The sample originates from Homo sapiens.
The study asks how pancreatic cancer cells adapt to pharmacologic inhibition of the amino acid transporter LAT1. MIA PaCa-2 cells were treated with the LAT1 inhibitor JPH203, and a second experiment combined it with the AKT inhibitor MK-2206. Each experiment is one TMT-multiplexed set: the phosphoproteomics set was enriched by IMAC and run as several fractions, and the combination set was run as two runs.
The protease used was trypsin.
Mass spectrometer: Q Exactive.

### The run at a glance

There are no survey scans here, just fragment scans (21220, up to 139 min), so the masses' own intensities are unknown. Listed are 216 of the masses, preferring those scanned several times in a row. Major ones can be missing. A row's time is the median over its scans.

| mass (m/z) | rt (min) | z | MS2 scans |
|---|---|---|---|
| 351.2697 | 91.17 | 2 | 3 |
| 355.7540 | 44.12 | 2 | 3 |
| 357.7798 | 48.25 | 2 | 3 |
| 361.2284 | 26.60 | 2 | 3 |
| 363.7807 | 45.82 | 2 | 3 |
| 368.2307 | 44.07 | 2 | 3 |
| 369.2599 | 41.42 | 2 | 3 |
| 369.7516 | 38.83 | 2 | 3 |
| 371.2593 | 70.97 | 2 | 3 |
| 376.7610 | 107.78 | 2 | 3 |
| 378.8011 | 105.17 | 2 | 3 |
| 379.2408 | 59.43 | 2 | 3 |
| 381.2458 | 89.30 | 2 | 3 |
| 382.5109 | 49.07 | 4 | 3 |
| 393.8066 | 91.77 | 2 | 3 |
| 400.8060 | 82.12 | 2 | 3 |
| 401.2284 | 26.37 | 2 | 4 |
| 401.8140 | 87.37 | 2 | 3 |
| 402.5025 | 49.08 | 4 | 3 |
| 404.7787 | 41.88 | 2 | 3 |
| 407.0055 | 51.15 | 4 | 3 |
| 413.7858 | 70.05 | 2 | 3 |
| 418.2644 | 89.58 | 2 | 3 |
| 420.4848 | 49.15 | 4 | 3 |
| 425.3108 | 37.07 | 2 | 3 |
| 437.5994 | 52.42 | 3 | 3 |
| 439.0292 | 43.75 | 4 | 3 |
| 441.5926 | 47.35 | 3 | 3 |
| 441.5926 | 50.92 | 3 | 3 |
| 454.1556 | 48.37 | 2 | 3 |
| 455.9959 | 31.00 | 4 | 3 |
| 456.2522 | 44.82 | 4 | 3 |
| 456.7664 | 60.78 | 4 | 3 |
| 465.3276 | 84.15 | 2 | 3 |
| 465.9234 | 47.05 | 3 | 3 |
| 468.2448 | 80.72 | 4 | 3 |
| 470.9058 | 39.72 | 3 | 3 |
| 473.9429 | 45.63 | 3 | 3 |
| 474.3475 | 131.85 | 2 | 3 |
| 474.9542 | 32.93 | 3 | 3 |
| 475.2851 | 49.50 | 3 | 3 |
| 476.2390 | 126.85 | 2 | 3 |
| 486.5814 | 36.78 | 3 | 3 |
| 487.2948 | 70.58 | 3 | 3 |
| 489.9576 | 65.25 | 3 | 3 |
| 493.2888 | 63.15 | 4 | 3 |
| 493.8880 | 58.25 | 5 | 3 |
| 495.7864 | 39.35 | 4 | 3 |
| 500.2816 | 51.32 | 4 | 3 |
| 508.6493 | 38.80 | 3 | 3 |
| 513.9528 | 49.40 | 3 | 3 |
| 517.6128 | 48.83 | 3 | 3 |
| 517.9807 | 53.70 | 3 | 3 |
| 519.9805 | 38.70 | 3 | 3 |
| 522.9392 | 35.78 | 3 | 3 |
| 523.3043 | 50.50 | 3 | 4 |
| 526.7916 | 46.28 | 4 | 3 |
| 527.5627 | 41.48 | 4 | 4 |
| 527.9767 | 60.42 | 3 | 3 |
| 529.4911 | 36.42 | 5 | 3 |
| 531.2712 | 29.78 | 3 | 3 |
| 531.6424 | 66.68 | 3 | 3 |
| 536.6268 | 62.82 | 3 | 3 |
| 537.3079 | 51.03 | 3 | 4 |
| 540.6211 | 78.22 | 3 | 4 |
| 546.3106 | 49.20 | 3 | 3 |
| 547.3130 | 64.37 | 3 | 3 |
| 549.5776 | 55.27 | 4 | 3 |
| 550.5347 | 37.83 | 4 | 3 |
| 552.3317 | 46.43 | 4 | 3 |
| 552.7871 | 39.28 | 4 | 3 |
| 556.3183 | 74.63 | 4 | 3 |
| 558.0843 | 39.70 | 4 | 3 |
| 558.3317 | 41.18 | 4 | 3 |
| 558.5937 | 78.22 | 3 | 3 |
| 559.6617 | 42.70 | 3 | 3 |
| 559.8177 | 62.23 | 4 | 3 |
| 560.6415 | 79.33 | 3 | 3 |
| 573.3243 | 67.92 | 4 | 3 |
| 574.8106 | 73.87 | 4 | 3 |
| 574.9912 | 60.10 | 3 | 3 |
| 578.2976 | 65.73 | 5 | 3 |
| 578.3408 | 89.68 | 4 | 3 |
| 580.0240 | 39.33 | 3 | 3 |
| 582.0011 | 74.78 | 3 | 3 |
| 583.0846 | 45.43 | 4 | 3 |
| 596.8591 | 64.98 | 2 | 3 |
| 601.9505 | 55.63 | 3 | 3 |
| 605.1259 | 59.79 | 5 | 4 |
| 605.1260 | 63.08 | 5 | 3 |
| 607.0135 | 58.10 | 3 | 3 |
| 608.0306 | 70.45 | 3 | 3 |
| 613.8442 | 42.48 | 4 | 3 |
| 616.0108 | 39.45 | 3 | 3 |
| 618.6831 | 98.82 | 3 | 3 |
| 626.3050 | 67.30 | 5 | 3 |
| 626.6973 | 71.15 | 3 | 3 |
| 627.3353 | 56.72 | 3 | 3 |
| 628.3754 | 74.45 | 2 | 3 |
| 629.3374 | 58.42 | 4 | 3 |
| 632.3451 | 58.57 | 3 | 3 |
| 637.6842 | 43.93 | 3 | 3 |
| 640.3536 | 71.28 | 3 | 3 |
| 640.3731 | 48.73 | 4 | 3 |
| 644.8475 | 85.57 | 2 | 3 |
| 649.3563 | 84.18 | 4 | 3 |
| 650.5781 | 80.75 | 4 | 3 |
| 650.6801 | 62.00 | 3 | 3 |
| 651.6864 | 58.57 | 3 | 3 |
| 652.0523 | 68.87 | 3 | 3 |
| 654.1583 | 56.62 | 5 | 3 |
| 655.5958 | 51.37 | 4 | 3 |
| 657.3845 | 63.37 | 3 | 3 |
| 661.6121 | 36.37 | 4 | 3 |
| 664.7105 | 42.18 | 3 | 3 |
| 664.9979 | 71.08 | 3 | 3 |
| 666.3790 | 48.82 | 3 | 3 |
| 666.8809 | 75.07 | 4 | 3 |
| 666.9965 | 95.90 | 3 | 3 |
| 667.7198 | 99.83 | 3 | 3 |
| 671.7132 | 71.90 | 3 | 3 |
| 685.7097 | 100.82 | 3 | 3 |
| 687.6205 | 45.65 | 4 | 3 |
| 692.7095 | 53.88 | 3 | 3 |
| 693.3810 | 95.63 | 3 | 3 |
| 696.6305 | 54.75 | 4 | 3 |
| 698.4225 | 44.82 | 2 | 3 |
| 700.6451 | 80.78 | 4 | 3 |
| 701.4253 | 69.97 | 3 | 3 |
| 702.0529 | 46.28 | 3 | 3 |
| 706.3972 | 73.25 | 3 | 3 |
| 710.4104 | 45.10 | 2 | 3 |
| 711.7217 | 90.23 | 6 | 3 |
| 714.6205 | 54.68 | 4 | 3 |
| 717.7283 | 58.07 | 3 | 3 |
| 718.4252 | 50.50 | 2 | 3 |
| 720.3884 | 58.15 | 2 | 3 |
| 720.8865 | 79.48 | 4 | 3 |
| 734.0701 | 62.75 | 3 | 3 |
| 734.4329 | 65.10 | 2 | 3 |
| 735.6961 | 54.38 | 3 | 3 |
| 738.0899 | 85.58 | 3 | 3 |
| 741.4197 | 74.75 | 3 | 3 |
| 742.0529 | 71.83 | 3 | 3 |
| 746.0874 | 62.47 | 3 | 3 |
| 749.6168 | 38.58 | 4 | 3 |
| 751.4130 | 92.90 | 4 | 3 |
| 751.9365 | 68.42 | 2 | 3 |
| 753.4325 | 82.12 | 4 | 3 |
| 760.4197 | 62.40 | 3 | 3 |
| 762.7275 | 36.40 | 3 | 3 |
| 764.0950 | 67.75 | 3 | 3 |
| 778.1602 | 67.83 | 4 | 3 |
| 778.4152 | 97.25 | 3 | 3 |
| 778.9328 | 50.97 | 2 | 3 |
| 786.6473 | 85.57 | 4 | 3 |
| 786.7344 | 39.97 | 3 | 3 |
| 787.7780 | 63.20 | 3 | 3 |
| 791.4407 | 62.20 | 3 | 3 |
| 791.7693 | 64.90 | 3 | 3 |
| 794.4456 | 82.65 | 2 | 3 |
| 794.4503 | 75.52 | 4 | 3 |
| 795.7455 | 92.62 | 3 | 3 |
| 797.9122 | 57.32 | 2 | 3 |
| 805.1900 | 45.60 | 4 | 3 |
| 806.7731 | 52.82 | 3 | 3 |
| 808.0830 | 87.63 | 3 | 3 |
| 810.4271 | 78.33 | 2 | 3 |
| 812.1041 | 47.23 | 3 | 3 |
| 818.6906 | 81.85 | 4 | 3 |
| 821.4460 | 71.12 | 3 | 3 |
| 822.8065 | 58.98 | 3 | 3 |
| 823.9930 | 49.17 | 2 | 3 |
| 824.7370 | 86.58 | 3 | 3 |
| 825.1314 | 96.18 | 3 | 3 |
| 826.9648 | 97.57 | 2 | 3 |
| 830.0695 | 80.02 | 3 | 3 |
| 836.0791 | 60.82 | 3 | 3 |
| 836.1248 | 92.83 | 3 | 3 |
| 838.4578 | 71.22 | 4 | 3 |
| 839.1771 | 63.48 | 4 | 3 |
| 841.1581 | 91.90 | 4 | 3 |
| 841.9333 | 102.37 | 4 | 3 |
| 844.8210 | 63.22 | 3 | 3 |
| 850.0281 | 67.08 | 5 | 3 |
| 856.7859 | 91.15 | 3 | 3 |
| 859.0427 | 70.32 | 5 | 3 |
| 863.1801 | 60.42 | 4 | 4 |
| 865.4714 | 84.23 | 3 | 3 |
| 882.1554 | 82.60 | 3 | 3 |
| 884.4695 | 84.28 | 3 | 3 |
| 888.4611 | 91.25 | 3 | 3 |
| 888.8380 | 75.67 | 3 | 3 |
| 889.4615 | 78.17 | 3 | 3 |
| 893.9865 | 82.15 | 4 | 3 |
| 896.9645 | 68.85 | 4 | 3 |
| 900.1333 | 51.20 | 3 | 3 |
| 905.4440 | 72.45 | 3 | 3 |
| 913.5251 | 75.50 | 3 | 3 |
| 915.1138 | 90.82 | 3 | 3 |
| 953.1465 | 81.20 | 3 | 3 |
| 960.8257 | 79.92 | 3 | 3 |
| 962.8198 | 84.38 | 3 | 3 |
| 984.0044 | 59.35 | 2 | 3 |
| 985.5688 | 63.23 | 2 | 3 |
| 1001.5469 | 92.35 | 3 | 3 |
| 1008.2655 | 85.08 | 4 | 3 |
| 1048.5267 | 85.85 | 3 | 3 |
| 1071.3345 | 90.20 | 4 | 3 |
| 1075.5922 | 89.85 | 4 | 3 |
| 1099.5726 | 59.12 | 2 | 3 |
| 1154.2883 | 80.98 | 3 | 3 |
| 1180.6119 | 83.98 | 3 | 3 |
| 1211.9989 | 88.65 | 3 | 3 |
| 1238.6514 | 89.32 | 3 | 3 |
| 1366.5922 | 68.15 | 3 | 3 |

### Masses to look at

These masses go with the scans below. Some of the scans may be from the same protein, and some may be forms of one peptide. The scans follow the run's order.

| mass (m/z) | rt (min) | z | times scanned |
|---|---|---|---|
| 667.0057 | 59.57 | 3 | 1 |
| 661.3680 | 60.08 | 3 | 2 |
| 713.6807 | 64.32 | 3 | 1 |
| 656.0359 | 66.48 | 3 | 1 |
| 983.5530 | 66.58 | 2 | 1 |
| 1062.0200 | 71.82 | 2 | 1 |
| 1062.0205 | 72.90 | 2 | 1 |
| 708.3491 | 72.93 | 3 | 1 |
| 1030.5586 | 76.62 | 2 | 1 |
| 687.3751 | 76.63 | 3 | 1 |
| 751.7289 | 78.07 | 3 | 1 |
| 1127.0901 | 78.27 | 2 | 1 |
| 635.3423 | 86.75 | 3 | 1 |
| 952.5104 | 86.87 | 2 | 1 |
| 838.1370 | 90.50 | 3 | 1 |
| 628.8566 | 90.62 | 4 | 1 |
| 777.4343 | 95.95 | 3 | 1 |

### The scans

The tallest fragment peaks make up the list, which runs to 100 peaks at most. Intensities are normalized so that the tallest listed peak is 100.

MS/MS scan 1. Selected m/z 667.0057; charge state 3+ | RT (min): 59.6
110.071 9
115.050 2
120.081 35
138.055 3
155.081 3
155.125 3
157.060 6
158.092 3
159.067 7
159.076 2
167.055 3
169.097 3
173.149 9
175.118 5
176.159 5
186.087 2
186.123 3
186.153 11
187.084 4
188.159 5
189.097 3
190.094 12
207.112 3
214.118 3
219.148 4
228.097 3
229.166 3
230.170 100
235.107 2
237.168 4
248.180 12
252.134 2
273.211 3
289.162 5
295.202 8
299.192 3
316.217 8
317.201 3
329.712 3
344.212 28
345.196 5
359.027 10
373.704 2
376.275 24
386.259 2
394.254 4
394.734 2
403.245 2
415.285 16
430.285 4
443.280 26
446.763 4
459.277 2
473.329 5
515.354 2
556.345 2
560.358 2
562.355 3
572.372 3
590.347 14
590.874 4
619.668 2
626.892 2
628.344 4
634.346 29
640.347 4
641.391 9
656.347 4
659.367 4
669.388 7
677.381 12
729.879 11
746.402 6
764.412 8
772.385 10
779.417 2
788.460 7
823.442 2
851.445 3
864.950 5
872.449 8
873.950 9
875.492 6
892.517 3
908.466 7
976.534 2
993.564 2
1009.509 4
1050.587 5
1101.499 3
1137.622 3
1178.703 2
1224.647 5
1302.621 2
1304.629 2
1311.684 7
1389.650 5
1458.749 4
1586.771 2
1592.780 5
What each peak is:
cleaved tag: 230.170
imm F: 120.081
precursor-H3PO4^3+: 634.346
b1: 344.212
b2: 443.280
y1: 376.275
a2: 415.285
b3: 590.347
b4: 677.381
y12-H3PO4^2+: 729.879
b5: 764.412
y3^2+: 295.202
a1: 316.217
y11-H3PO4: 1311.684
b7: 908.466
b5-H2O: 746.402
y8-H3PO4: 1050.587
y10-H3PO4: 1224.647
y6-H3PO4^2+: 446.763
y12-H3PO4: 1458.749
y11-H3PO4^2+: 656.347
b4-H2O: 659.367
b8: 1009.509
y3-NH3: 572.372
y9-H3PO4: 1137.622
b6: 851.445
y4-H3PO4^2+: 329.712
y6-H3PO4: 892.517
a3: 562.355
int(FS-CO): 207.112
int(GT): 159.076
y2-NH3: 515.354
y5-H3PO4^2+: 403.245
y13-H3PO4^2+: 779.417
y7-H3PO4: 993.564
int(FS): 235.107
Plausible peptides:
* [+229.1629]-NVFSSSGTSFS[+79.9663]GRK[+229.1629] [strong]
From: Nuclear pore complex protein Nup153 (NUP153, P49790)

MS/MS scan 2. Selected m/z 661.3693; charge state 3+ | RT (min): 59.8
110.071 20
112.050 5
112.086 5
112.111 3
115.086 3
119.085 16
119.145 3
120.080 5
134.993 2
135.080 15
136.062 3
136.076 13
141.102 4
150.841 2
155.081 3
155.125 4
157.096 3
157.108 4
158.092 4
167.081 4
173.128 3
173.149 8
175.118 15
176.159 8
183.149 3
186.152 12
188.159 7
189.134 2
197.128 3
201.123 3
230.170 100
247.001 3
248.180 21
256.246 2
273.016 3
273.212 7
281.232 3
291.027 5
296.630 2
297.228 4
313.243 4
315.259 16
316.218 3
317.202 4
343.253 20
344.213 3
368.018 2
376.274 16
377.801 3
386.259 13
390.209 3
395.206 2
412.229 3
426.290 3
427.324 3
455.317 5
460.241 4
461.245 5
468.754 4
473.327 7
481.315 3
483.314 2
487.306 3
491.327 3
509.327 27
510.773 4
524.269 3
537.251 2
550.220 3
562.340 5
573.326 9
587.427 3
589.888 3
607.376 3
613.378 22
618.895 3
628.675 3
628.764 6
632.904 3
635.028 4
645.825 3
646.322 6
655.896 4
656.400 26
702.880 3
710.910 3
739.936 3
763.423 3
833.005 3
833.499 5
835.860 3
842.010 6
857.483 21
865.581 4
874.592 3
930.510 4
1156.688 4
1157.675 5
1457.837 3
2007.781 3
What each peak is:
cleaved tag: 230.170
y10^2+: 656.400
y8: 857.483
b1: 343.253
a1: 315.259
y1: 175.118
b3-H3PO4: 573.326
y4: 461.245
imm R-NH3: 112.086
b8-H3PO4^2+: 655.896
y1-H2O: 157.108
y1-NH3: 158.092
b2-CH4SO: 426.290
y3: 390.209
Plausible peptides:
* [+229.1629]-LM[+15.9949]T[+79.9663]PK[+229.1629]PVSIATNR [strong]
From: Nuclear pore complex protein Nup153 (NUP153, P49790)

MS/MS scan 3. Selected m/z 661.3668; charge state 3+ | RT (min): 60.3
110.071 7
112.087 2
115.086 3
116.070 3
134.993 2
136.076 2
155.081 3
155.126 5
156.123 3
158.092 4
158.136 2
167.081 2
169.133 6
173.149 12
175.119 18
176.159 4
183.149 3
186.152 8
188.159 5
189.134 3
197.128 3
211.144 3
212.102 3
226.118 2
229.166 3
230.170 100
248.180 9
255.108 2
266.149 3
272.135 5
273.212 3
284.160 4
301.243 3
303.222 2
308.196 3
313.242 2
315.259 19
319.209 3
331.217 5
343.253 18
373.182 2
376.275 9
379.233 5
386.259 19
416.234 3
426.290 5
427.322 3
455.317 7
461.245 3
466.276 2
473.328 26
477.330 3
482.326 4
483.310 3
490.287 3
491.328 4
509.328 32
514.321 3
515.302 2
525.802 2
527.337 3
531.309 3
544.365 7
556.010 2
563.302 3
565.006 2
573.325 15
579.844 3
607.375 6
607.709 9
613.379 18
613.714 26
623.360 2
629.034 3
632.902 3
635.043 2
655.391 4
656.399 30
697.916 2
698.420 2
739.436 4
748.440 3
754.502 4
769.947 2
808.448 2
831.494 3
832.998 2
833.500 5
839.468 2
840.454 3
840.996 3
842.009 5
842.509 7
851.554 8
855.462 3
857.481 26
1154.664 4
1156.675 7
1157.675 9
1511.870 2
The same precursor as scan 2. Shared peaks include that scan's b1, y1, y4, y8 and y10^2+.
What each peak is:
cleaved tag: 230.170
y10^2+: 656.399
y8: 857.481
a1: 315.259
b1: 343.253
y1: 175.119
b3-H3PO4: 573.325
int(PK[+229.1629]PVSI): 851.554
b2-CH4SO: 426.290
y2-NH3: 272.135
int(PVS): 284.160
y1-NH3: 158.092
int(PVS-H2O): 266.149
y8-NH3: 840.454
b5-H3PO4^2+: 514.321
y4: 461.245
b2: 490.287
imm R-NH3: 112.087
y11-H3PO4^2+ M+1: 698.420
y3-NH3: 373.182
y8-H2O: 839.468
y11-H3PO4^2+: 697.916
Plausible peptides:
* [+229.1629]-LM[+15.9949]T[+79.9663]PK[+229.1629]PVSIATNR [very strong]
From: Nuclear pore complex protein Nup153 (NUP153, P49790)

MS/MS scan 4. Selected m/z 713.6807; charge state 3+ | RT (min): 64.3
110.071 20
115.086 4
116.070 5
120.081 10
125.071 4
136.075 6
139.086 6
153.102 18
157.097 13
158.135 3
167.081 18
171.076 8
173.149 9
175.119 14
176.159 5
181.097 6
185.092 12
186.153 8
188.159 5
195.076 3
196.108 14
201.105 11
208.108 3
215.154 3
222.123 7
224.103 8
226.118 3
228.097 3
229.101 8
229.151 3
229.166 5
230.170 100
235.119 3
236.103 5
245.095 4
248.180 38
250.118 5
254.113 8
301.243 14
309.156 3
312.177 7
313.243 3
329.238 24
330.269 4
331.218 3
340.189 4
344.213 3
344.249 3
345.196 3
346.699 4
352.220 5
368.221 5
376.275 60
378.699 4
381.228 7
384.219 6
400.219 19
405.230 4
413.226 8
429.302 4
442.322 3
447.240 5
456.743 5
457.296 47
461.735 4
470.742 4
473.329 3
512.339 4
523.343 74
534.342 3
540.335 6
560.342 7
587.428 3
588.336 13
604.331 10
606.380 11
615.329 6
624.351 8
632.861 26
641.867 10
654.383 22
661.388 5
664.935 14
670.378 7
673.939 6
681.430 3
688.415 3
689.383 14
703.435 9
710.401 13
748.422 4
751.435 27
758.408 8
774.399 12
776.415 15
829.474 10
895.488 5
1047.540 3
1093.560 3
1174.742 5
What each peak is:
cleaved tag: 230.170
y2: 523.343
y1: 376.275
b2: 457.296
b1: 329.238
b5: 776.415
a1: 301.243
b4: 689.383
b3: 588.336
y3-CH4SO: 606.380
imm F: 120.081
y4-CH4SO: 703.435
b5-H2O: 758.408
y3: 670.378
a3: 560.342
y4^2+: 384.219
y4-CH4SO^2+: 352.220
a4: 661.388
y6-H3PO4^2+: 447.240
a2: 429.302
a5: 748.422
b8: 1047.540
Plausible peptides:
* [+229.1629]-VQMTSPSSTGS[+79.9663]PM[+15.9949]FK[+229.1629] [strong]
* [+229.1629]-VQMTSPSST[+79.9663]GSPM[+15.9949]FK[+229.1629] [very weak]
Too few site-determining ions to place the modification firmly.
From: Nuclear pore complex protein Nup153 (NUP153, P49790)

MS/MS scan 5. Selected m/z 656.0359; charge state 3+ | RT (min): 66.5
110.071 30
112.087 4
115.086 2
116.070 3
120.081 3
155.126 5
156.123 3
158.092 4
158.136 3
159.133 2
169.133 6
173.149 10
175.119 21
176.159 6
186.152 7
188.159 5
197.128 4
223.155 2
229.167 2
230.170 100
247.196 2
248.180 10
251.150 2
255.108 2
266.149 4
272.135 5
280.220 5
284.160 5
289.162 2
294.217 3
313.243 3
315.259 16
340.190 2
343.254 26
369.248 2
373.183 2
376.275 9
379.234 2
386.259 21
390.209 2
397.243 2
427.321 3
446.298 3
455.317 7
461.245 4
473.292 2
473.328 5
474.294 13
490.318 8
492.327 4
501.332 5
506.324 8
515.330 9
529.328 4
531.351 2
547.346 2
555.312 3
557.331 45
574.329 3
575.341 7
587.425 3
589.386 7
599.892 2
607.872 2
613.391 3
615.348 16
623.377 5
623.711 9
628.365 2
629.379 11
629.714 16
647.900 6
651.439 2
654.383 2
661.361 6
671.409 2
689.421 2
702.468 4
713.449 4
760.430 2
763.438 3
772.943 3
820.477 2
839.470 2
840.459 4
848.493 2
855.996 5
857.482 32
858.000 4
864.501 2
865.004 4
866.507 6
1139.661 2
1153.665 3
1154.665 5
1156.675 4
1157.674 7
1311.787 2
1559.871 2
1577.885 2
Relative to scan 3, the neutral mass is about 15.99 Da lighter. The peaks in common include scan 3's b1, y1, y4 and y8. Moved by the same mass: that scan's b2 to 474.294.
What each peak is:
cleaved tag: 230.170
b3-H3PO4: 557.331
y8: 857.482
b1: 343.254
y1: 175.119
a1: 315.259
b2: 474.294
precursor-H3PO4^3+ M+1: 623.711
b5-H3PO4^2+: 506.324
y6: 661.361
b8-H3PO4^2+: 647.900
int(PVS): 284.160
y2-NH3: 272.135
precursor-H3PO4^3+: 623.377
y1-NH3: 158.092
int(PVS-H2O): 266.149
imm R-NH3: 112.087
y4: 461.245
y8-NH3: 840.459
a2: 446.298
b5^2+: 555.312
y12-H3PO4^2+: 763.438
y5: 574.329
y9^2+: 607.872
y3-NH3: 373.183
y10: 1311.787
b10-NH3: 1559.871
b11^2+: 839.470
int(PK[+229.1629]PV): 651.439
y7: 760.430
y2: 289.162
y3: 390.209
int(PVSI): 397.243
b4-H3PO4: 654.383
Plausible peptides:
* [+229.1629]-LMT[+79.9663]PK[+229.1629]PVSIATNR [very strong]
From: Nuclear pore complex protein Nup153 (NUP153, P49790)

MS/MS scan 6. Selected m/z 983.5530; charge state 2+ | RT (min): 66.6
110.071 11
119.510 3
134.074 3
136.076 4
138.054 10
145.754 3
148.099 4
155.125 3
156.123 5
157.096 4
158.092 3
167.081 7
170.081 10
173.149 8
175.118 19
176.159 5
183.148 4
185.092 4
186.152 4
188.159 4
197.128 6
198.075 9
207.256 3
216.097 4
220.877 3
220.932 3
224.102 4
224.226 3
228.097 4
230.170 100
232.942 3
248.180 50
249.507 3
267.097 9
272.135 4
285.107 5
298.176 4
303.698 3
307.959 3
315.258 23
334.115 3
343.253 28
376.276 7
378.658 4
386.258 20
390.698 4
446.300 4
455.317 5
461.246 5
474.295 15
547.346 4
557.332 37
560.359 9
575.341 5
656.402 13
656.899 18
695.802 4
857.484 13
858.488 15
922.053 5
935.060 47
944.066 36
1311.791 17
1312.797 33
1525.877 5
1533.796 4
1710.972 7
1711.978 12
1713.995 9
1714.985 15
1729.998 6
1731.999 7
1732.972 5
Same neutral mass as scan 5, in a different charge state and at about the same time. Recurring here: that scan's b1, b2, y1, y4, y8 and y10.
What each peak is:
cleaved tag: 230.170
b3-H3PO4: 557.332
b1: 343.253
a1: 315.258
y1: 175.118
y10^2+ M+1: 656.899
y10: 1311.791
b2: 474.295
y10^2+: 656.402
y8: 857.484
y12-H3PO4: 1525.877
y4: 461.246
y2-NH3: 272.135
a2: 446.300
y1-NH3: 158.092
Plausible peptides:
* [+229.1629]-LMT[+79.9663]PK[+229.1629]PVSIATNR [very strong]
From: Nuclear pore complex protein Nup153 (NUP153, P49790)

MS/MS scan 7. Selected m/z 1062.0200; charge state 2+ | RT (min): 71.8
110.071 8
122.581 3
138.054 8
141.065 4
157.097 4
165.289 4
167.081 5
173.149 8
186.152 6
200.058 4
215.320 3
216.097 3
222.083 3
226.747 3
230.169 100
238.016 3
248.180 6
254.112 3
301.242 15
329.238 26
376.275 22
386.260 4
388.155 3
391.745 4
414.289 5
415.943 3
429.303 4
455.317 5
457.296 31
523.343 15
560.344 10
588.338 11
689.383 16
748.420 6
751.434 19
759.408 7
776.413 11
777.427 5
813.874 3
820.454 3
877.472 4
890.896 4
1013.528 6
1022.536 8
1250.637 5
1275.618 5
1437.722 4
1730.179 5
Compared with scan 4, the neutral mass is about 15.99 Da lighter. The peaks in common include scan 4's b1, b2, b3, b4, b5, y1 and y2.
What each peak is:
cleaved tag: 230.169
b2: 457.296
b1: 329.238
y1: 376.275
y4: 751.434
b4: 689.383
a1: 301.242
y2: 523.343
b3: 588.338
b5: 776.413
a3: 560.344
a5: 748.420
y12-H3PO4: 1437.722
y6-H3PO4: 877.472
a2: 429.303
y5-H3PO4: 820.454
Plausible peptides:
* [+229.1629]-VQMTSPSSTGS[+79.9663]PMFK[+229.1629] [strong]
From: Nuclear pore complex protein Nup153 (NUP153, P49790)

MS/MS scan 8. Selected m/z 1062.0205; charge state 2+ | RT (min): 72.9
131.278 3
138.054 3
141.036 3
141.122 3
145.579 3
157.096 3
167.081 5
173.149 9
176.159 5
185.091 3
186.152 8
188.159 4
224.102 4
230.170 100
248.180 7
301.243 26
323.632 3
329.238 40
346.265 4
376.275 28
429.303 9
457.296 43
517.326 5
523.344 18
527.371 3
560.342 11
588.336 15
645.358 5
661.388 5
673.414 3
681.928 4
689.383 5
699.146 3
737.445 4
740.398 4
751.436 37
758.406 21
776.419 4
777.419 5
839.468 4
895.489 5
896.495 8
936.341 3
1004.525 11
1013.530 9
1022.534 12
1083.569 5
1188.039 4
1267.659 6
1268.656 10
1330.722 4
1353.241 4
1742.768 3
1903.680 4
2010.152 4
The same precursor as scan 7. A modification may sit on another residue here, which would move the fragments between the two sites. Recurring here: that scan's b1, b2, b3, b4, y1, y2 and y4.
What each peak is:
cleaved tag: 230.170
b2: 457.296
b1: 329.238
y4: 751.436
y1: 376.275
a1: 301.243
b5-H3PO4: 758.406
y2: 523.344
b3: 588.336
a3: 560.342
a2: 429.303
y10: 1267.659
b4: 689.383
int(PS-H2O): 167.081
a4: 661.388
y8: 1083.569
y6: 895.489
int(PS): 185.091
int(PS-CO): 157.096
Plausible peptides:
* [+229.1629]-VQMTS[+79.9663]PSSTGSPMFK[+229.1629] [strong]
* [+229.1629]-VQMTSPS[+79.9663]STGSPMFK[+229.1629] [very weak]
Too few site-determining ions to place the modification firmly.
From: Nuclear pore complex protein Nup153 (NUP153, P49790)

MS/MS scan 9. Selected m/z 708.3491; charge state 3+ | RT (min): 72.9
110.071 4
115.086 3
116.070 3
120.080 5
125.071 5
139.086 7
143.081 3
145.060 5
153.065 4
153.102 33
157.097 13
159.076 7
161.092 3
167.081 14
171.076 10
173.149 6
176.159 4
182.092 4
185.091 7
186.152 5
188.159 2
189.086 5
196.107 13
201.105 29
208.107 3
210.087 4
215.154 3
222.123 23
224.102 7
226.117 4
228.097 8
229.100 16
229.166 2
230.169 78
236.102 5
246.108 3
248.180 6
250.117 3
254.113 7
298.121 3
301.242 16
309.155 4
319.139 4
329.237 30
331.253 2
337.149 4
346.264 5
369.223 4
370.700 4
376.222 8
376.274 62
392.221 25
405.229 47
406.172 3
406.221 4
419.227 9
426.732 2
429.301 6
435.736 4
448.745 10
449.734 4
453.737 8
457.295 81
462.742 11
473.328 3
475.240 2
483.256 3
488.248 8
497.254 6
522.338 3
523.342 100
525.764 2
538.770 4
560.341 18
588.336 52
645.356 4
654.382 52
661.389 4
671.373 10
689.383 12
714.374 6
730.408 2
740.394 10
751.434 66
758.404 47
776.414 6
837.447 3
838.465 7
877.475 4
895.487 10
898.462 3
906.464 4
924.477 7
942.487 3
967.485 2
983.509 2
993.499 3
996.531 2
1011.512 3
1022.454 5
The same neutral mass as scan 7, at another charge. A modification may sit on another residue here, which would move the fragments between the two sites. The peaks in common include that scan's b1, b2, b3, b4, y1, y2 and y4.
What each peak is:
y2: 523.342
b2: 457.295
cleaved tag: 230.169
y4: 751.434
y1: 376.274
y3: 654.382
b3: 588.336
b5-H3PO4: 758.404
b1: 329.237
int(PM-CO): 201.105
a3: 560.341
int(PM): 229.100
a1: 301.242
int(PS-H2O): 167.081
int(PS-CO): 157.097
b4: 689.383
b4-H2O: 671.373
int(ST-H2O): 171.076
y6: 895.487
y4^2+: 376.222
int(STG-H2O): 228.097
y5: 838.465
int(PS): 185.091
int(TG): 159.076
a2: 429.301
int(GS): 145.060
imm F: 120.080
b7-H2O: 1022.454
int(ST): 189.086
a4: 661.389
y6-H2O: 877.475
int(STG): 246.108
int(ST-CO): 161.092
b7-H3PO4: 942.487
y7: 996.531
Plausible peptides:
* [+229.1629]-VQMTS[+79.9663]PSSTGSPMFK[+229.1629] [weak]
* [+229.1629]-VQMTSPS[+79.9663]STGSPMFK[+229.1629] [very weak]
* [+229.1629]-VQMTSPSS[+79.9663]TGSPMFK[+229.1629] [very weak]
Too few site-determining ions to place the modification firmly.
From: Nuclear pore complex protein Nup153 (NUP153, P49790)

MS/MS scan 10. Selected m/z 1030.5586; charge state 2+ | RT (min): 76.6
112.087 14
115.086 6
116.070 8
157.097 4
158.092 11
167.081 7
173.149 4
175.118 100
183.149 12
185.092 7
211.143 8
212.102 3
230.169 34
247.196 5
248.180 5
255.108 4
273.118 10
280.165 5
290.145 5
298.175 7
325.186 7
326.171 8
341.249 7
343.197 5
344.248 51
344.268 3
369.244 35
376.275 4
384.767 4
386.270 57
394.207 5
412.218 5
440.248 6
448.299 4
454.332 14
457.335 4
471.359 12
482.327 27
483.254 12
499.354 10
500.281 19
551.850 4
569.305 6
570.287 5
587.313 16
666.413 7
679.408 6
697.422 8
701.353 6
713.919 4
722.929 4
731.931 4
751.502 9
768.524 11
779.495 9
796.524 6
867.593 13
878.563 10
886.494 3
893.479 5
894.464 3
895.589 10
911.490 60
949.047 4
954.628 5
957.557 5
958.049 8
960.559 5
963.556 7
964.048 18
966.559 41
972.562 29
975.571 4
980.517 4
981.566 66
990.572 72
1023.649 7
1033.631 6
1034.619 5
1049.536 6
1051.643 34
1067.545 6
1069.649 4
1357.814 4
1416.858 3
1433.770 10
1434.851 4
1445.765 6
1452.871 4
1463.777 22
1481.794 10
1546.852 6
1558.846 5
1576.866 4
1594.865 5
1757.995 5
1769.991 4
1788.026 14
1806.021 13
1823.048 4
What each peak is:
y1: 175.118
precursor-H3PO4^2+: 981.566
y8: 911.490
b1: 386.270
b8-H3PO4: 1051.643
cleaved tag: 230.169
b2-NH3: 482.327
y14-H3PO4: 1463.777
y4: 500.281
y5: 587.313
imm R-NH3: 112.087
b15-H3PO4: 1788.026
a6: 867.593
y4-NH3: 483.254
int(IP-CO): 183.149
a2: 471.359
a5: 768.524
y1-NH3: 158.092
b6: 895.589
b6-NH3: 878.563
y2-NH3: 273.118
b2: 499.354
b5-NH3: 779.495
int(PLD): 326.171
int(IP): 211.143
int(PS-H2O): 167.081
int(IPS): 298.175
int(PLN): 325.186
b4-NH3: 666.413
int(PS): 185.092
y5-H2O: 569.305
b5: 796.524
y6: 701.353
y10-H3PO4: 1067.545
int(PLNS): 412.218
y2: 290.145
y8-H2O: 893.479
y5-NH3: 570.287
int(IPS-H2O): 280.165
int(PS-CO): 157.097
y9-H3PO4: 980.517
b12-H3PO4^2+: 731.931
y15-H3PO4: 1576.866
y8-NH3: 894.464
Plausible peptides:
* [+229.1629]-RIPSIVSS[+79.9663]PLNSPLDR [very strong]
From: Nuclear pore complex protein Nup153 (NUP153, P49790)

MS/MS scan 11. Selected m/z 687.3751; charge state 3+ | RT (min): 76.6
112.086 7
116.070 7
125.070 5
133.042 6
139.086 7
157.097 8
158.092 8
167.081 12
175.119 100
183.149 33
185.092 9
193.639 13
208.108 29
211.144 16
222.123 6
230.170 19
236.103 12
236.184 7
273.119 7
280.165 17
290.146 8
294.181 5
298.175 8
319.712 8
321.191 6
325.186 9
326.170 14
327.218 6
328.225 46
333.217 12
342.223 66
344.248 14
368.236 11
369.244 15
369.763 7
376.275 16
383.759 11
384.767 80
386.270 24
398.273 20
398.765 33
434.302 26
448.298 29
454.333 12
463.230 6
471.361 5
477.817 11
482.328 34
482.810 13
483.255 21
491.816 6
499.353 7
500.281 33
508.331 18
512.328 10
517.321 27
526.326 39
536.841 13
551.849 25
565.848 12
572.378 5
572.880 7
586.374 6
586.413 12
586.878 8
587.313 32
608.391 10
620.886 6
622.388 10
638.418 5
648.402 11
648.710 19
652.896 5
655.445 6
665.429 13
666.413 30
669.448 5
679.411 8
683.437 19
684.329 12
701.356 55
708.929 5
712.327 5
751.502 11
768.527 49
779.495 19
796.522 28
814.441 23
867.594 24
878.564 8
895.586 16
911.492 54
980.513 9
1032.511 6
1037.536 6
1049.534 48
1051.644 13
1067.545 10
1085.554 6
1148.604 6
The same neutral mass as scan 10, in a different charge state and at about the same time. Recurring here: scan 10's b5, b6, y1, y2, y4, y5, y6 and y8.
What each peak is:
y1: 175.119
b4^2+: 342.223
y6: 701.356
y8: 911.492
a5: 768.527
b8-H3PO4^2+: 526.326
b2-NH3: 482.328
b5^2+: 398.765
y4: 500.281
int(IP-CO): 183.149
y5: 587.313
b4-NH3: 666.413
b6^2+: 448.298
b5: 796.522
b1: 386.270
a6: 867.594
y7: 814.441
y4-NH3: 483.255
cleaved tag: 230.170
b5-NH3: 779.495
b4: 683.437
int(IPS-H2O): 280.165
int(IP): 211.144
b6: 895.586
int(PLD): 326.170
b8-H3PO4: 1051.644
b4-H2O: 665.429
b1^2+: 193.639
b7-H2O^2+: 482.810
y6-NH3: 684.329
int(PS-H2O): 167.081
b4-H2O^2+: 333.217
y10-H3PO4: 1067.545
y9-H3PO4: 980.513
int(PLN): 325.186
int(PS): 185.092
y1-NH3: 158.092
int(PS-CO): 157.097
b6-NH3: 878.564
int(IPS): 298.175
y2: 290.146
imm R-NH3: 112.086
y2-NH3: 273.119
b2: 499.353
a4: 655.445
b7^2+: 491.816
a2: 471.361
Plausible peptides:
* [+229.1629]-RIPSIVSS[+79.9663]PLNSPLDR [moderate]
* [+229.1629]-RIPSIVS[+79.9663]SPLNSPLDR [very weak]
Too few site-determining ions to place the modification firmly.
From: Nuclear pore complex protein Nup153 (NUP153, P49790)

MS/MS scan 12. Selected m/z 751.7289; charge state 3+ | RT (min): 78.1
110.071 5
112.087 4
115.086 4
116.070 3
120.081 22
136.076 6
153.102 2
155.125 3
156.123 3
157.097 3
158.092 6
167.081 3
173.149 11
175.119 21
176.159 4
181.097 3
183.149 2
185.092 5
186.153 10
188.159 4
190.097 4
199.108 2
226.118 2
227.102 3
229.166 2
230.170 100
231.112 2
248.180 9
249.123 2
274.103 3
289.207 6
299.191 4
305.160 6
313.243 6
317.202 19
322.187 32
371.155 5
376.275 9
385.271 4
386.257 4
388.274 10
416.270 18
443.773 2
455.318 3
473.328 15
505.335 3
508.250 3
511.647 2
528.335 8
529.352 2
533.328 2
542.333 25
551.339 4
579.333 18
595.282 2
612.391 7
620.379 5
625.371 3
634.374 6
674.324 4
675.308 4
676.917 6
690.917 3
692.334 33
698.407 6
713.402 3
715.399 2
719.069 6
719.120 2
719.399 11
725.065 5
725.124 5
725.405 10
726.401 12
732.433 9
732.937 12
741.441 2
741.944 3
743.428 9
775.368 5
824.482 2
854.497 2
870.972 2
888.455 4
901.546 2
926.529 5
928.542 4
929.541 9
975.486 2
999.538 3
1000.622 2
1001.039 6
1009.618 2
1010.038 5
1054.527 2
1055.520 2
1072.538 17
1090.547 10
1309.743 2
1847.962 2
What each peak is:
cleaved tag: 230.170
y6: 692.334
y2: 322.187
b5^2+: 542.333
imm F: 120.081
y1: 175.119
b1: 317.202
b3: 579.333
b2: 416.270
y10-H3PO4: 1072.538
b9-H3PO4^2+ M+1: 732.937
b4: 726.401
precursor-H3PO4^3+ M+1: 719.399
a2: 388.274
b9-H3PO4^2+: 732.433
y2-NH3: 305.160
y1-NH3: 158.092
a4: 698.407
b7^2+: 634.374
imm Y: 136.076
precursor-H3PO4^3+: 719.069
a1: 289.207
int(PSGE): 371.155
int(PS): 185.092
y7-H3PO4: 775.368
y6-NH3: 675.308
a3: 551.339
imm R-NH3: 112.087
y6-H2O: 674.324
y8-H3PO4: 888.455
b8^2+: 690.917
int(PS-H2O): 167.081
int(FK[+229.1629]): 505.335
y4: 508.250
int(PS-CO): 157.097
int(K[+229.1629]P): 455.318
b7-H2O^2+: 625.371
int(SGE): 274.103
y9-H3PO4: 975.486
y11-H3PO4^2+: 715.399
y3^2+: 226.118
y5: 595.282
b11-H3PO4^2+: 824.482
b5-H2O^2+: 533.328
Plausible peptides:
* [+229.1629]-SVYFK[+229.1629]PSLT[+79.9663]PSGEFR [very strong]
From: Nuclear pore complex protein Nup153 (NUP153, P49790)

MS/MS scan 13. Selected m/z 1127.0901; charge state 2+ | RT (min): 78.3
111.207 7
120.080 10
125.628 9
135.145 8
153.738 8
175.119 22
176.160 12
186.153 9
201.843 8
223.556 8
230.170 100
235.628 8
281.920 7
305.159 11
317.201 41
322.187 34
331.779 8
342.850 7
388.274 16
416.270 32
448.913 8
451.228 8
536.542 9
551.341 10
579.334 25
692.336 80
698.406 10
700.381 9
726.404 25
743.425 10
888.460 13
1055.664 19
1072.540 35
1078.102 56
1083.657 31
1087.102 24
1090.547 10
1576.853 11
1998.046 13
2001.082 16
Same neutral mass as scan 12, at another charge and at about the same time. Shared peaks include that scan's b1, b2, b3, b4, y1, y2 and y6.
What each peak is:
cleaved tag: 230.170
y6: 692.336
precursor-H3PO4^2+: 1078.102
b1: 317.201
y10-H3PO4: 1072.540
y2: 322.187
b2: 416.270
b5: 1083.657
b3: 579.334
b4: 726.404
y1: 175.119
a5: 1055.664
a2: 388.274
y8-H3PO4: 888.460
y12-H3PO4: 1576.853
y2-NH3: 305.159
imm F: 120.080
a3: 551.341
a4: 698.406
y3: 451.228
Plausible peptides:
* [+229.1629]-SVYFK[+229.1629]PSLT[+79.9663]PSGEFR [strong]
From: Nuclear pore complex protein Nup153 (NUP153, P49790)

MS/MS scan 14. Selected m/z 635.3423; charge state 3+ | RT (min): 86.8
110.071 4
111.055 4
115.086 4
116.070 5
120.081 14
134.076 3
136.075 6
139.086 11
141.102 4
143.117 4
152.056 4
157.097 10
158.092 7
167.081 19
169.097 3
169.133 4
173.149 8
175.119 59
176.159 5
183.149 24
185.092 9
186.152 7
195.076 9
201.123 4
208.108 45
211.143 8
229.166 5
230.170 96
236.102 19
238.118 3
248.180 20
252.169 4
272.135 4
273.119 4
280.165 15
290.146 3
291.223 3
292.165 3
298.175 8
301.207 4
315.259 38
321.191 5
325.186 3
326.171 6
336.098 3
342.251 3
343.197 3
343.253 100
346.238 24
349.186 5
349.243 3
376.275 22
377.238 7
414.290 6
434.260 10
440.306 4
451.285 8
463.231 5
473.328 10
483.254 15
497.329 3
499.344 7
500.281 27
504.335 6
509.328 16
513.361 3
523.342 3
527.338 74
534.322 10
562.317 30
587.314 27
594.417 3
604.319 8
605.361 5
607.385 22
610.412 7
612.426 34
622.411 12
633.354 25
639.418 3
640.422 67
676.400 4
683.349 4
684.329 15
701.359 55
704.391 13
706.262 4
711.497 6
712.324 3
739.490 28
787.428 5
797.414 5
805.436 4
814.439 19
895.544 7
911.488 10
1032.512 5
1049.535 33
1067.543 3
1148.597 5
Relative to scan 10, the neutral mass is about 156.10 Da lighter. The peaks in common include that scan's y1, y2, y4, y5, y6 and y8. Moved by the same mass: scan 10's b2 to 343.253 (b1 here), b5 to 640.422 (b4 here), b6 to 739.490 (b5 here).
What each peak is:
b1: 343.253
cleaved tag: 230.170
b3: 527.338
b4: 640.422
y1: 175.119
y6: 701.359
a1: 315.259
a4: 612.426
b5: 739.490
y5: 587.314
y4: 500.281
int(PL-CO): 183.149
int(PS-H2O): 167.081
y7: 814.439
b3-H2O: 509.328
int(PSI-H2O): 280.165
y6-NH3: 684.329
y4-NH3: 483.254
b4-H2O: 622.411
int(PS-CO): 157.097
y8: 911.488
int(PS): 185.092
int(PSI): 298.175
int(PL): 211.143
a3: 499.344
y1-NH3: 158.092
b7-H3PO4: 895.544
int(PLD): 326.171
a5: 711.497
y7-NH3: 797.414
b2: 440.306
y2-H2O: 272.135
y2-NH3: 273.119
int(SI): 201.123
y6-H2O: 683.349
y2: 290.146
int(PLN): 325.186
y10-H3PO4: 1067.543
Plausible peptides:
* [+229.1629]-IPSIVSS[+79.9663]PLNSPLDR [moderate]
* [+229.1629]-IPSIVS[+79.9663]SPLNSPLDR [very weak]
Too few site-determining ions to place the modification firmly.
From: Nuclear pore complex protein Nup153 (NUP153, P49790)

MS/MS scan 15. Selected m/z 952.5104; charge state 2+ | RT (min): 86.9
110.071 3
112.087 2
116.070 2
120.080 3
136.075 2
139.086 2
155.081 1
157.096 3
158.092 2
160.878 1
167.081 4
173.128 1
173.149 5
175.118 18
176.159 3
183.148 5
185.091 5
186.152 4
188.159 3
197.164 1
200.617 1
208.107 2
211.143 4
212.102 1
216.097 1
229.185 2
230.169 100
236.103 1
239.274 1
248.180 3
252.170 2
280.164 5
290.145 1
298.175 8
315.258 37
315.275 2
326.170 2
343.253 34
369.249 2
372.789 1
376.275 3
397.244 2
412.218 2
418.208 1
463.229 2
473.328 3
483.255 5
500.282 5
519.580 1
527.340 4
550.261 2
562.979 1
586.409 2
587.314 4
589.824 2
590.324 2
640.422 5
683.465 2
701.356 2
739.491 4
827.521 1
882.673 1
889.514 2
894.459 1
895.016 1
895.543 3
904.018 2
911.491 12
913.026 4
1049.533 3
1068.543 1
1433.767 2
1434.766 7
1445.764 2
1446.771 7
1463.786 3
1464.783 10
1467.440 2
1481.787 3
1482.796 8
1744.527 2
Relative to scan 10, this peptide measures about 156.10 Da lighter. Shared peaks include that scan's y1, y2, y4, y5, y6 and y8. Moved by the same mass: scan 10's b2 to 343.253 (b1 here), b5 to 640.422 (b4 here), b6 to 739.491 (b5 here).
What each peak is:
cleaved tag: 230.169
a1: 315.258
b1: 343.253
y1: 175.118
y8: 911.491
int(PSI): 298.175
y4-NH3: 483.255
b4: 640.422
int(PSI-H2O): 280.164
y4: 500.282
y5: 587.314
b5: 739.491
b3: 527.340
y14-H3PO4: 1463.786
b7-H3PO4: 895.543
int(PLD): 326.170
int(PSIV): 397.244
y6: 701.356
imm R-NH3: 112.087
y1-NH3: 158.092
int(PLNS): 412.218
y8-NH3: 894.459
y2: 290.145
Plausible peptides:
* [+229.1629]-IPSIVSS[+79.9663]PLNSPLDR [moderate]
* [+229.1629]-IPSIVS[+79.9663]SPLNSPLDR [very weak]
Too few site-determining ions to place the modification firmly.
From: Nuclear pore complex protein Nup153 (NUP153, P49790)

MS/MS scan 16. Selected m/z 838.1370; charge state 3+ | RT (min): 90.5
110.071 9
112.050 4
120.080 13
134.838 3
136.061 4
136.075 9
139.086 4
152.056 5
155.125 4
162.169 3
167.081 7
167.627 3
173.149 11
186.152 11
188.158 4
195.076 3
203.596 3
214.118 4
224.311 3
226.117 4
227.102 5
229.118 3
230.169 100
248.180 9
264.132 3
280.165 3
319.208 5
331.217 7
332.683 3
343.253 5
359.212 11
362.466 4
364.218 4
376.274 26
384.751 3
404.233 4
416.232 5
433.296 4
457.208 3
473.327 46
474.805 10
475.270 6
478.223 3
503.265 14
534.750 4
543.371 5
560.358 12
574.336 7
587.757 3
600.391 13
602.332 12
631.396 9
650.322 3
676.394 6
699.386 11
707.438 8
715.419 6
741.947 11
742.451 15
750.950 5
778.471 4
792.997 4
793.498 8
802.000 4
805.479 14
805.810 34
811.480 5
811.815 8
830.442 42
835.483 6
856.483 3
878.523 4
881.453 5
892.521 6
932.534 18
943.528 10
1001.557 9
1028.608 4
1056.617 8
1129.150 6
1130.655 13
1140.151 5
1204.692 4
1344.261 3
What each peak is:
cleaved tag: 230.169
y2: 473.327
b6: 830.442
precursor-H3PO4^3+ M+1: 805.810
y1: 376.274
y7: 932.534
b10-H3PO4^2+ M+1: 742.451
b3: 503.265
precursor-H3PO4^3+: 805.479
imm F: 120.080
b4: 602.332
y3: 560.358
b1: 359.212
b10-H3PO4^2+: 741.947
b7: 943.528
y4: 631.396
y8-H3PO4: 1001.557
b8: 1056.617
b9^2+: 707.438
a1: 331.217
a4: 574.336
a3: 475.270
y6: 835.483
b5: 715.419
b13-H3PO4^2+: 892.521
b2: 416.232
y5: 778.471
y16-H3PO4^2+: 1028.608
y11-H3PO4^2+: 792.997
int(LD): 229.118
Plausible peptides:
* [+229.1629]-EGSVLDILK[+229.1629]S[+79.9663]PGFASPK[+229.1629] [very strong]
From: Nuclear pore complex protein Nup153 (NUP153, P49790)

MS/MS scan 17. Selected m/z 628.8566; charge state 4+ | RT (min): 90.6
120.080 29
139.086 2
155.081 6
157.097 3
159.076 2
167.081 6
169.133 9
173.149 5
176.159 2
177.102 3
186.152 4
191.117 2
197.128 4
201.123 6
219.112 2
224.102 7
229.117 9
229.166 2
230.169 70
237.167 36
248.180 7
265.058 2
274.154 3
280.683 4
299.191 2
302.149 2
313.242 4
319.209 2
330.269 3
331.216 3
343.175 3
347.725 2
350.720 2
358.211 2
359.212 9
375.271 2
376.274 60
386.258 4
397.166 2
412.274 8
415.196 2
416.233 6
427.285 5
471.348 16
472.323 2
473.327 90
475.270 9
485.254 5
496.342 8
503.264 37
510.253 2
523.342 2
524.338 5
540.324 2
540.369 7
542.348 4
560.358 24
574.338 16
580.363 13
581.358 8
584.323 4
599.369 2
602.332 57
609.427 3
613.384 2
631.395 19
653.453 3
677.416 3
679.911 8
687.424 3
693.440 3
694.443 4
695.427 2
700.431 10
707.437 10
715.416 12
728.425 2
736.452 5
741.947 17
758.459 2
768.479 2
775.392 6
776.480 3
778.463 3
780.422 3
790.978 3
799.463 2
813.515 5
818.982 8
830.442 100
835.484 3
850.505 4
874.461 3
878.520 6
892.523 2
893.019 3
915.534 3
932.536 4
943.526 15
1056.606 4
Same neutral mass as scan 16, in a different charge state and at about the same time. Shared peaks include that scan's b9^2+, y1, y2, y3, y4, y5, y6 and y7.
What each peak is:
b6: 830.442
y2: 473.327
cleaved tag: 230.169
y1: 376.274
b4: 602.332
b3: 503.264
y2^2+: 237.167
imm F: 120.080
y3: 560.358
y4: 631.395
b10-H3PO4^2+: 741.947
int(LK[+229.1629]): 471.348
a4: 574.338
b7: 943.526
b5: 715.416
b9^2+: 707.437
int(LD): 229.117
b1: 359.212
a3: 475.270
y9-H3PO4^2+: 679.911
b12-H3PO4^2+: 818.982
b2: 416.233
int(PG): 155.081
int(LD-CO): 201.123
y10-H3PO4^2+: 736.452
b3-H2O: 485.254
b4-H2O: 584.323
b8: 1056.606
y7: 932.536
y3^2+: 280.683
y3-H2O: 542.348
y12-H3PO4^2+: 850.505
a1: 331.216
y5: 778.463
b13-H3PO4^2+ M+1: 893.019
a7: 915.534
y6: 835.484
a5: 687.424
b13-H3PO4^2+: 892.523
int(PGF): 302.149
int(AS): 159.076
int(S[+79.9663]P): 265.058
y4-H2O: 613.384
int(FA-CO): 191.117
int(FA): 219.112
Plausible peptides:
* [+229.1629]-EGSVLDILK[+229.1629]S[+79.9663]PGFASPK[+229.1629] [very strong]
From: Nuclear pore complex protein Nup153 (NUP153, P49790)

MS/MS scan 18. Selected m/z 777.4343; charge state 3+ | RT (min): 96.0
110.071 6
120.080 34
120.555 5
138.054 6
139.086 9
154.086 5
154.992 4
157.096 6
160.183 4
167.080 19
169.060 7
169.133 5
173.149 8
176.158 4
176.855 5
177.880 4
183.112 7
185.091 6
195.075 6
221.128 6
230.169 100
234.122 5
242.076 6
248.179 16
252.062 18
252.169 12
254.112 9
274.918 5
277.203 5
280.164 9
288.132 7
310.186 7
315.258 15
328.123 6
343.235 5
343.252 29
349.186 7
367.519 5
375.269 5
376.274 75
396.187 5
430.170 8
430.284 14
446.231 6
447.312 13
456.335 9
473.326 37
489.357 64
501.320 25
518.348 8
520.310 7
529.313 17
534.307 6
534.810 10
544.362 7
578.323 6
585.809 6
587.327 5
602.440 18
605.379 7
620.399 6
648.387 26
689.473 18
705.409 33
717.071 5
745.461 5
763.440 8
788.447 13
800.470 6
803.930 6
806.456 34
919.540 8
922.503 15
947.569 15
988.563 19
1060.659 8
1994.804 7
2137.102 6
What each peak is:
cleaved tag: 230.169
y1: 376.274
y2: 489.357
a3: 473.326
imm F: 120.080
b6: 806.456
b5: 705.409
b1: 343.252
b4: 648.387
b3: 501.320
int(PS-H2O): 167.080
b8-H3PO4: 988.563
y3: 602.440
y4: 689.473
y7: 947.569
a1: 315.258
b2: 430.284
b6-H2O: 788.447
b7: 919.540
y8: 1060.659
int(PS): 185.091
int(PS-CO): 157.096
Plausible peptides:
* [+229.1629]-LSAFGTLS[+79.9663]PSLGNSSILK[+229.1629] [strong]
* [+229.1629]-LSAFGTLSPS[+79.9663]LGNSSILK[+229.1629] [very weak]
Too few site-determining ions to place the modification firmly.
From: Nuclear pore complex protein Nup153 (NUP153, P49790)

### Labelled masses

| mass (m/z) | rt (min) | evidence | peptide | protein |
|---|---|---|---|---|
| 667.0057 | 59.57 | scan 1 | [+229.1629]-NVFSSSGTSFS[+79.9663]GRK[+229.1629] | NUP153 |
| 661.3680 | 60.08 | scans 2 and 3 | [+229.1629]-LM[+15.9949]T[+79.9663]PK[+229.1629]PVSIATNR | NUP153 |
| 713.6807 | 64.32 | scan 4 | [+229.1629]-VQMTSPSSTGS[+79.9663]PM[+15.9949]FK[+229.1629] (site uncertain) | NUP153 |
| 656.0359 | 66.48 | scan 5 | [+229.1629]-LMT[+79.9663]PK[+229.1629]PVSIATNR | NUP153 |
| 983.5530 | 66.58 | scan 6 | [+229.1629]-LMT[+79.9663]PK[+229.1629]PVSIATNR | NUP153 |
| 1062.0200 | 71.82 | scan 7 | [+229.1629]-VQMTSPSSTGS[+79.9663]PMFK[+229.1629] | NUP153 |
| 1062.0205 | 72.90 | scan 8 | [+229.1629]-VQMTS[+79.9663]PSSTGSPMFK[+229.1629] (site uncertain) | NUP153 |
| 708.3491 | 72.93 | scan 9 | [+229.1629]-VQMTS[+79.9663]PSSTGSPMFK[+229.1629] (site uncertain) | NUP153 |
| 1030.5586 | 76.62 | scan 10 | [+229.1629]-RIPSIVSS[+79.9663]PLNSPLDR | NUP153 |
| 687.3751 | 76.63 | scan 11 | [+229.1629]-RIPSIVSS[+79.9663]PLNSPLDR (site uncertain) | NUP153 |
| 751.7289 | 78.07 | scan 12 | [+229.1629]-SVYFK[+229.1629]PSLT[+79.9663]PSGEFR | NUP153 |
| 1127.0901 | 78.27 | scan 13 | [+229.1629]-SVYFK[+229.1629]PSLT[+79.9663]PSGEFR | NUP153 |
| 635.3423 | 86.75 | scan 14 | [+229.1629]-IPSIVSS[+79.9663]PLNSPLDR (site uncertain) | NUP153 |
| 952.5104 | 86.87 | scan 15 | [+229.1629]-IPSIVSS[+79.9663]PLNSPLDR (site uncertain) | NUP153 |
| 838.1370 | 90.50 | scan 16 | [+229.1629]-EGSVLDILK[+229.1629]S[+79.9663]PGFASPK[+229.1629] | NUP153 |
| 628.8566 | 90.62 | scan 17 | [+229.1629]-EGSVLDILK[+229.1629]S[+79.9663]PGFASPK[+229.1629] | NUP153 |
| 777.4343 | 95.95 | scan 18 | [+229.1629]-LSAFGTLS[+79.9663]PSLGNSSILK[+229.1629] (site uncertain) | NUP153 |

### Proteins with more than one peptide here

- Scans 1, 2, 3, 4, 5, 6, 7, 8, 9, 10, 11, 12, 13, 14, 15, 16, 17 and 18: 8 peptides of Nuclear pore complex protein Nup153 (NUP153, P49790). These scans cover residues 233-250, 327-342, 367-394, 512-526, 605-621 and 1453-1466 of its 1475 residues.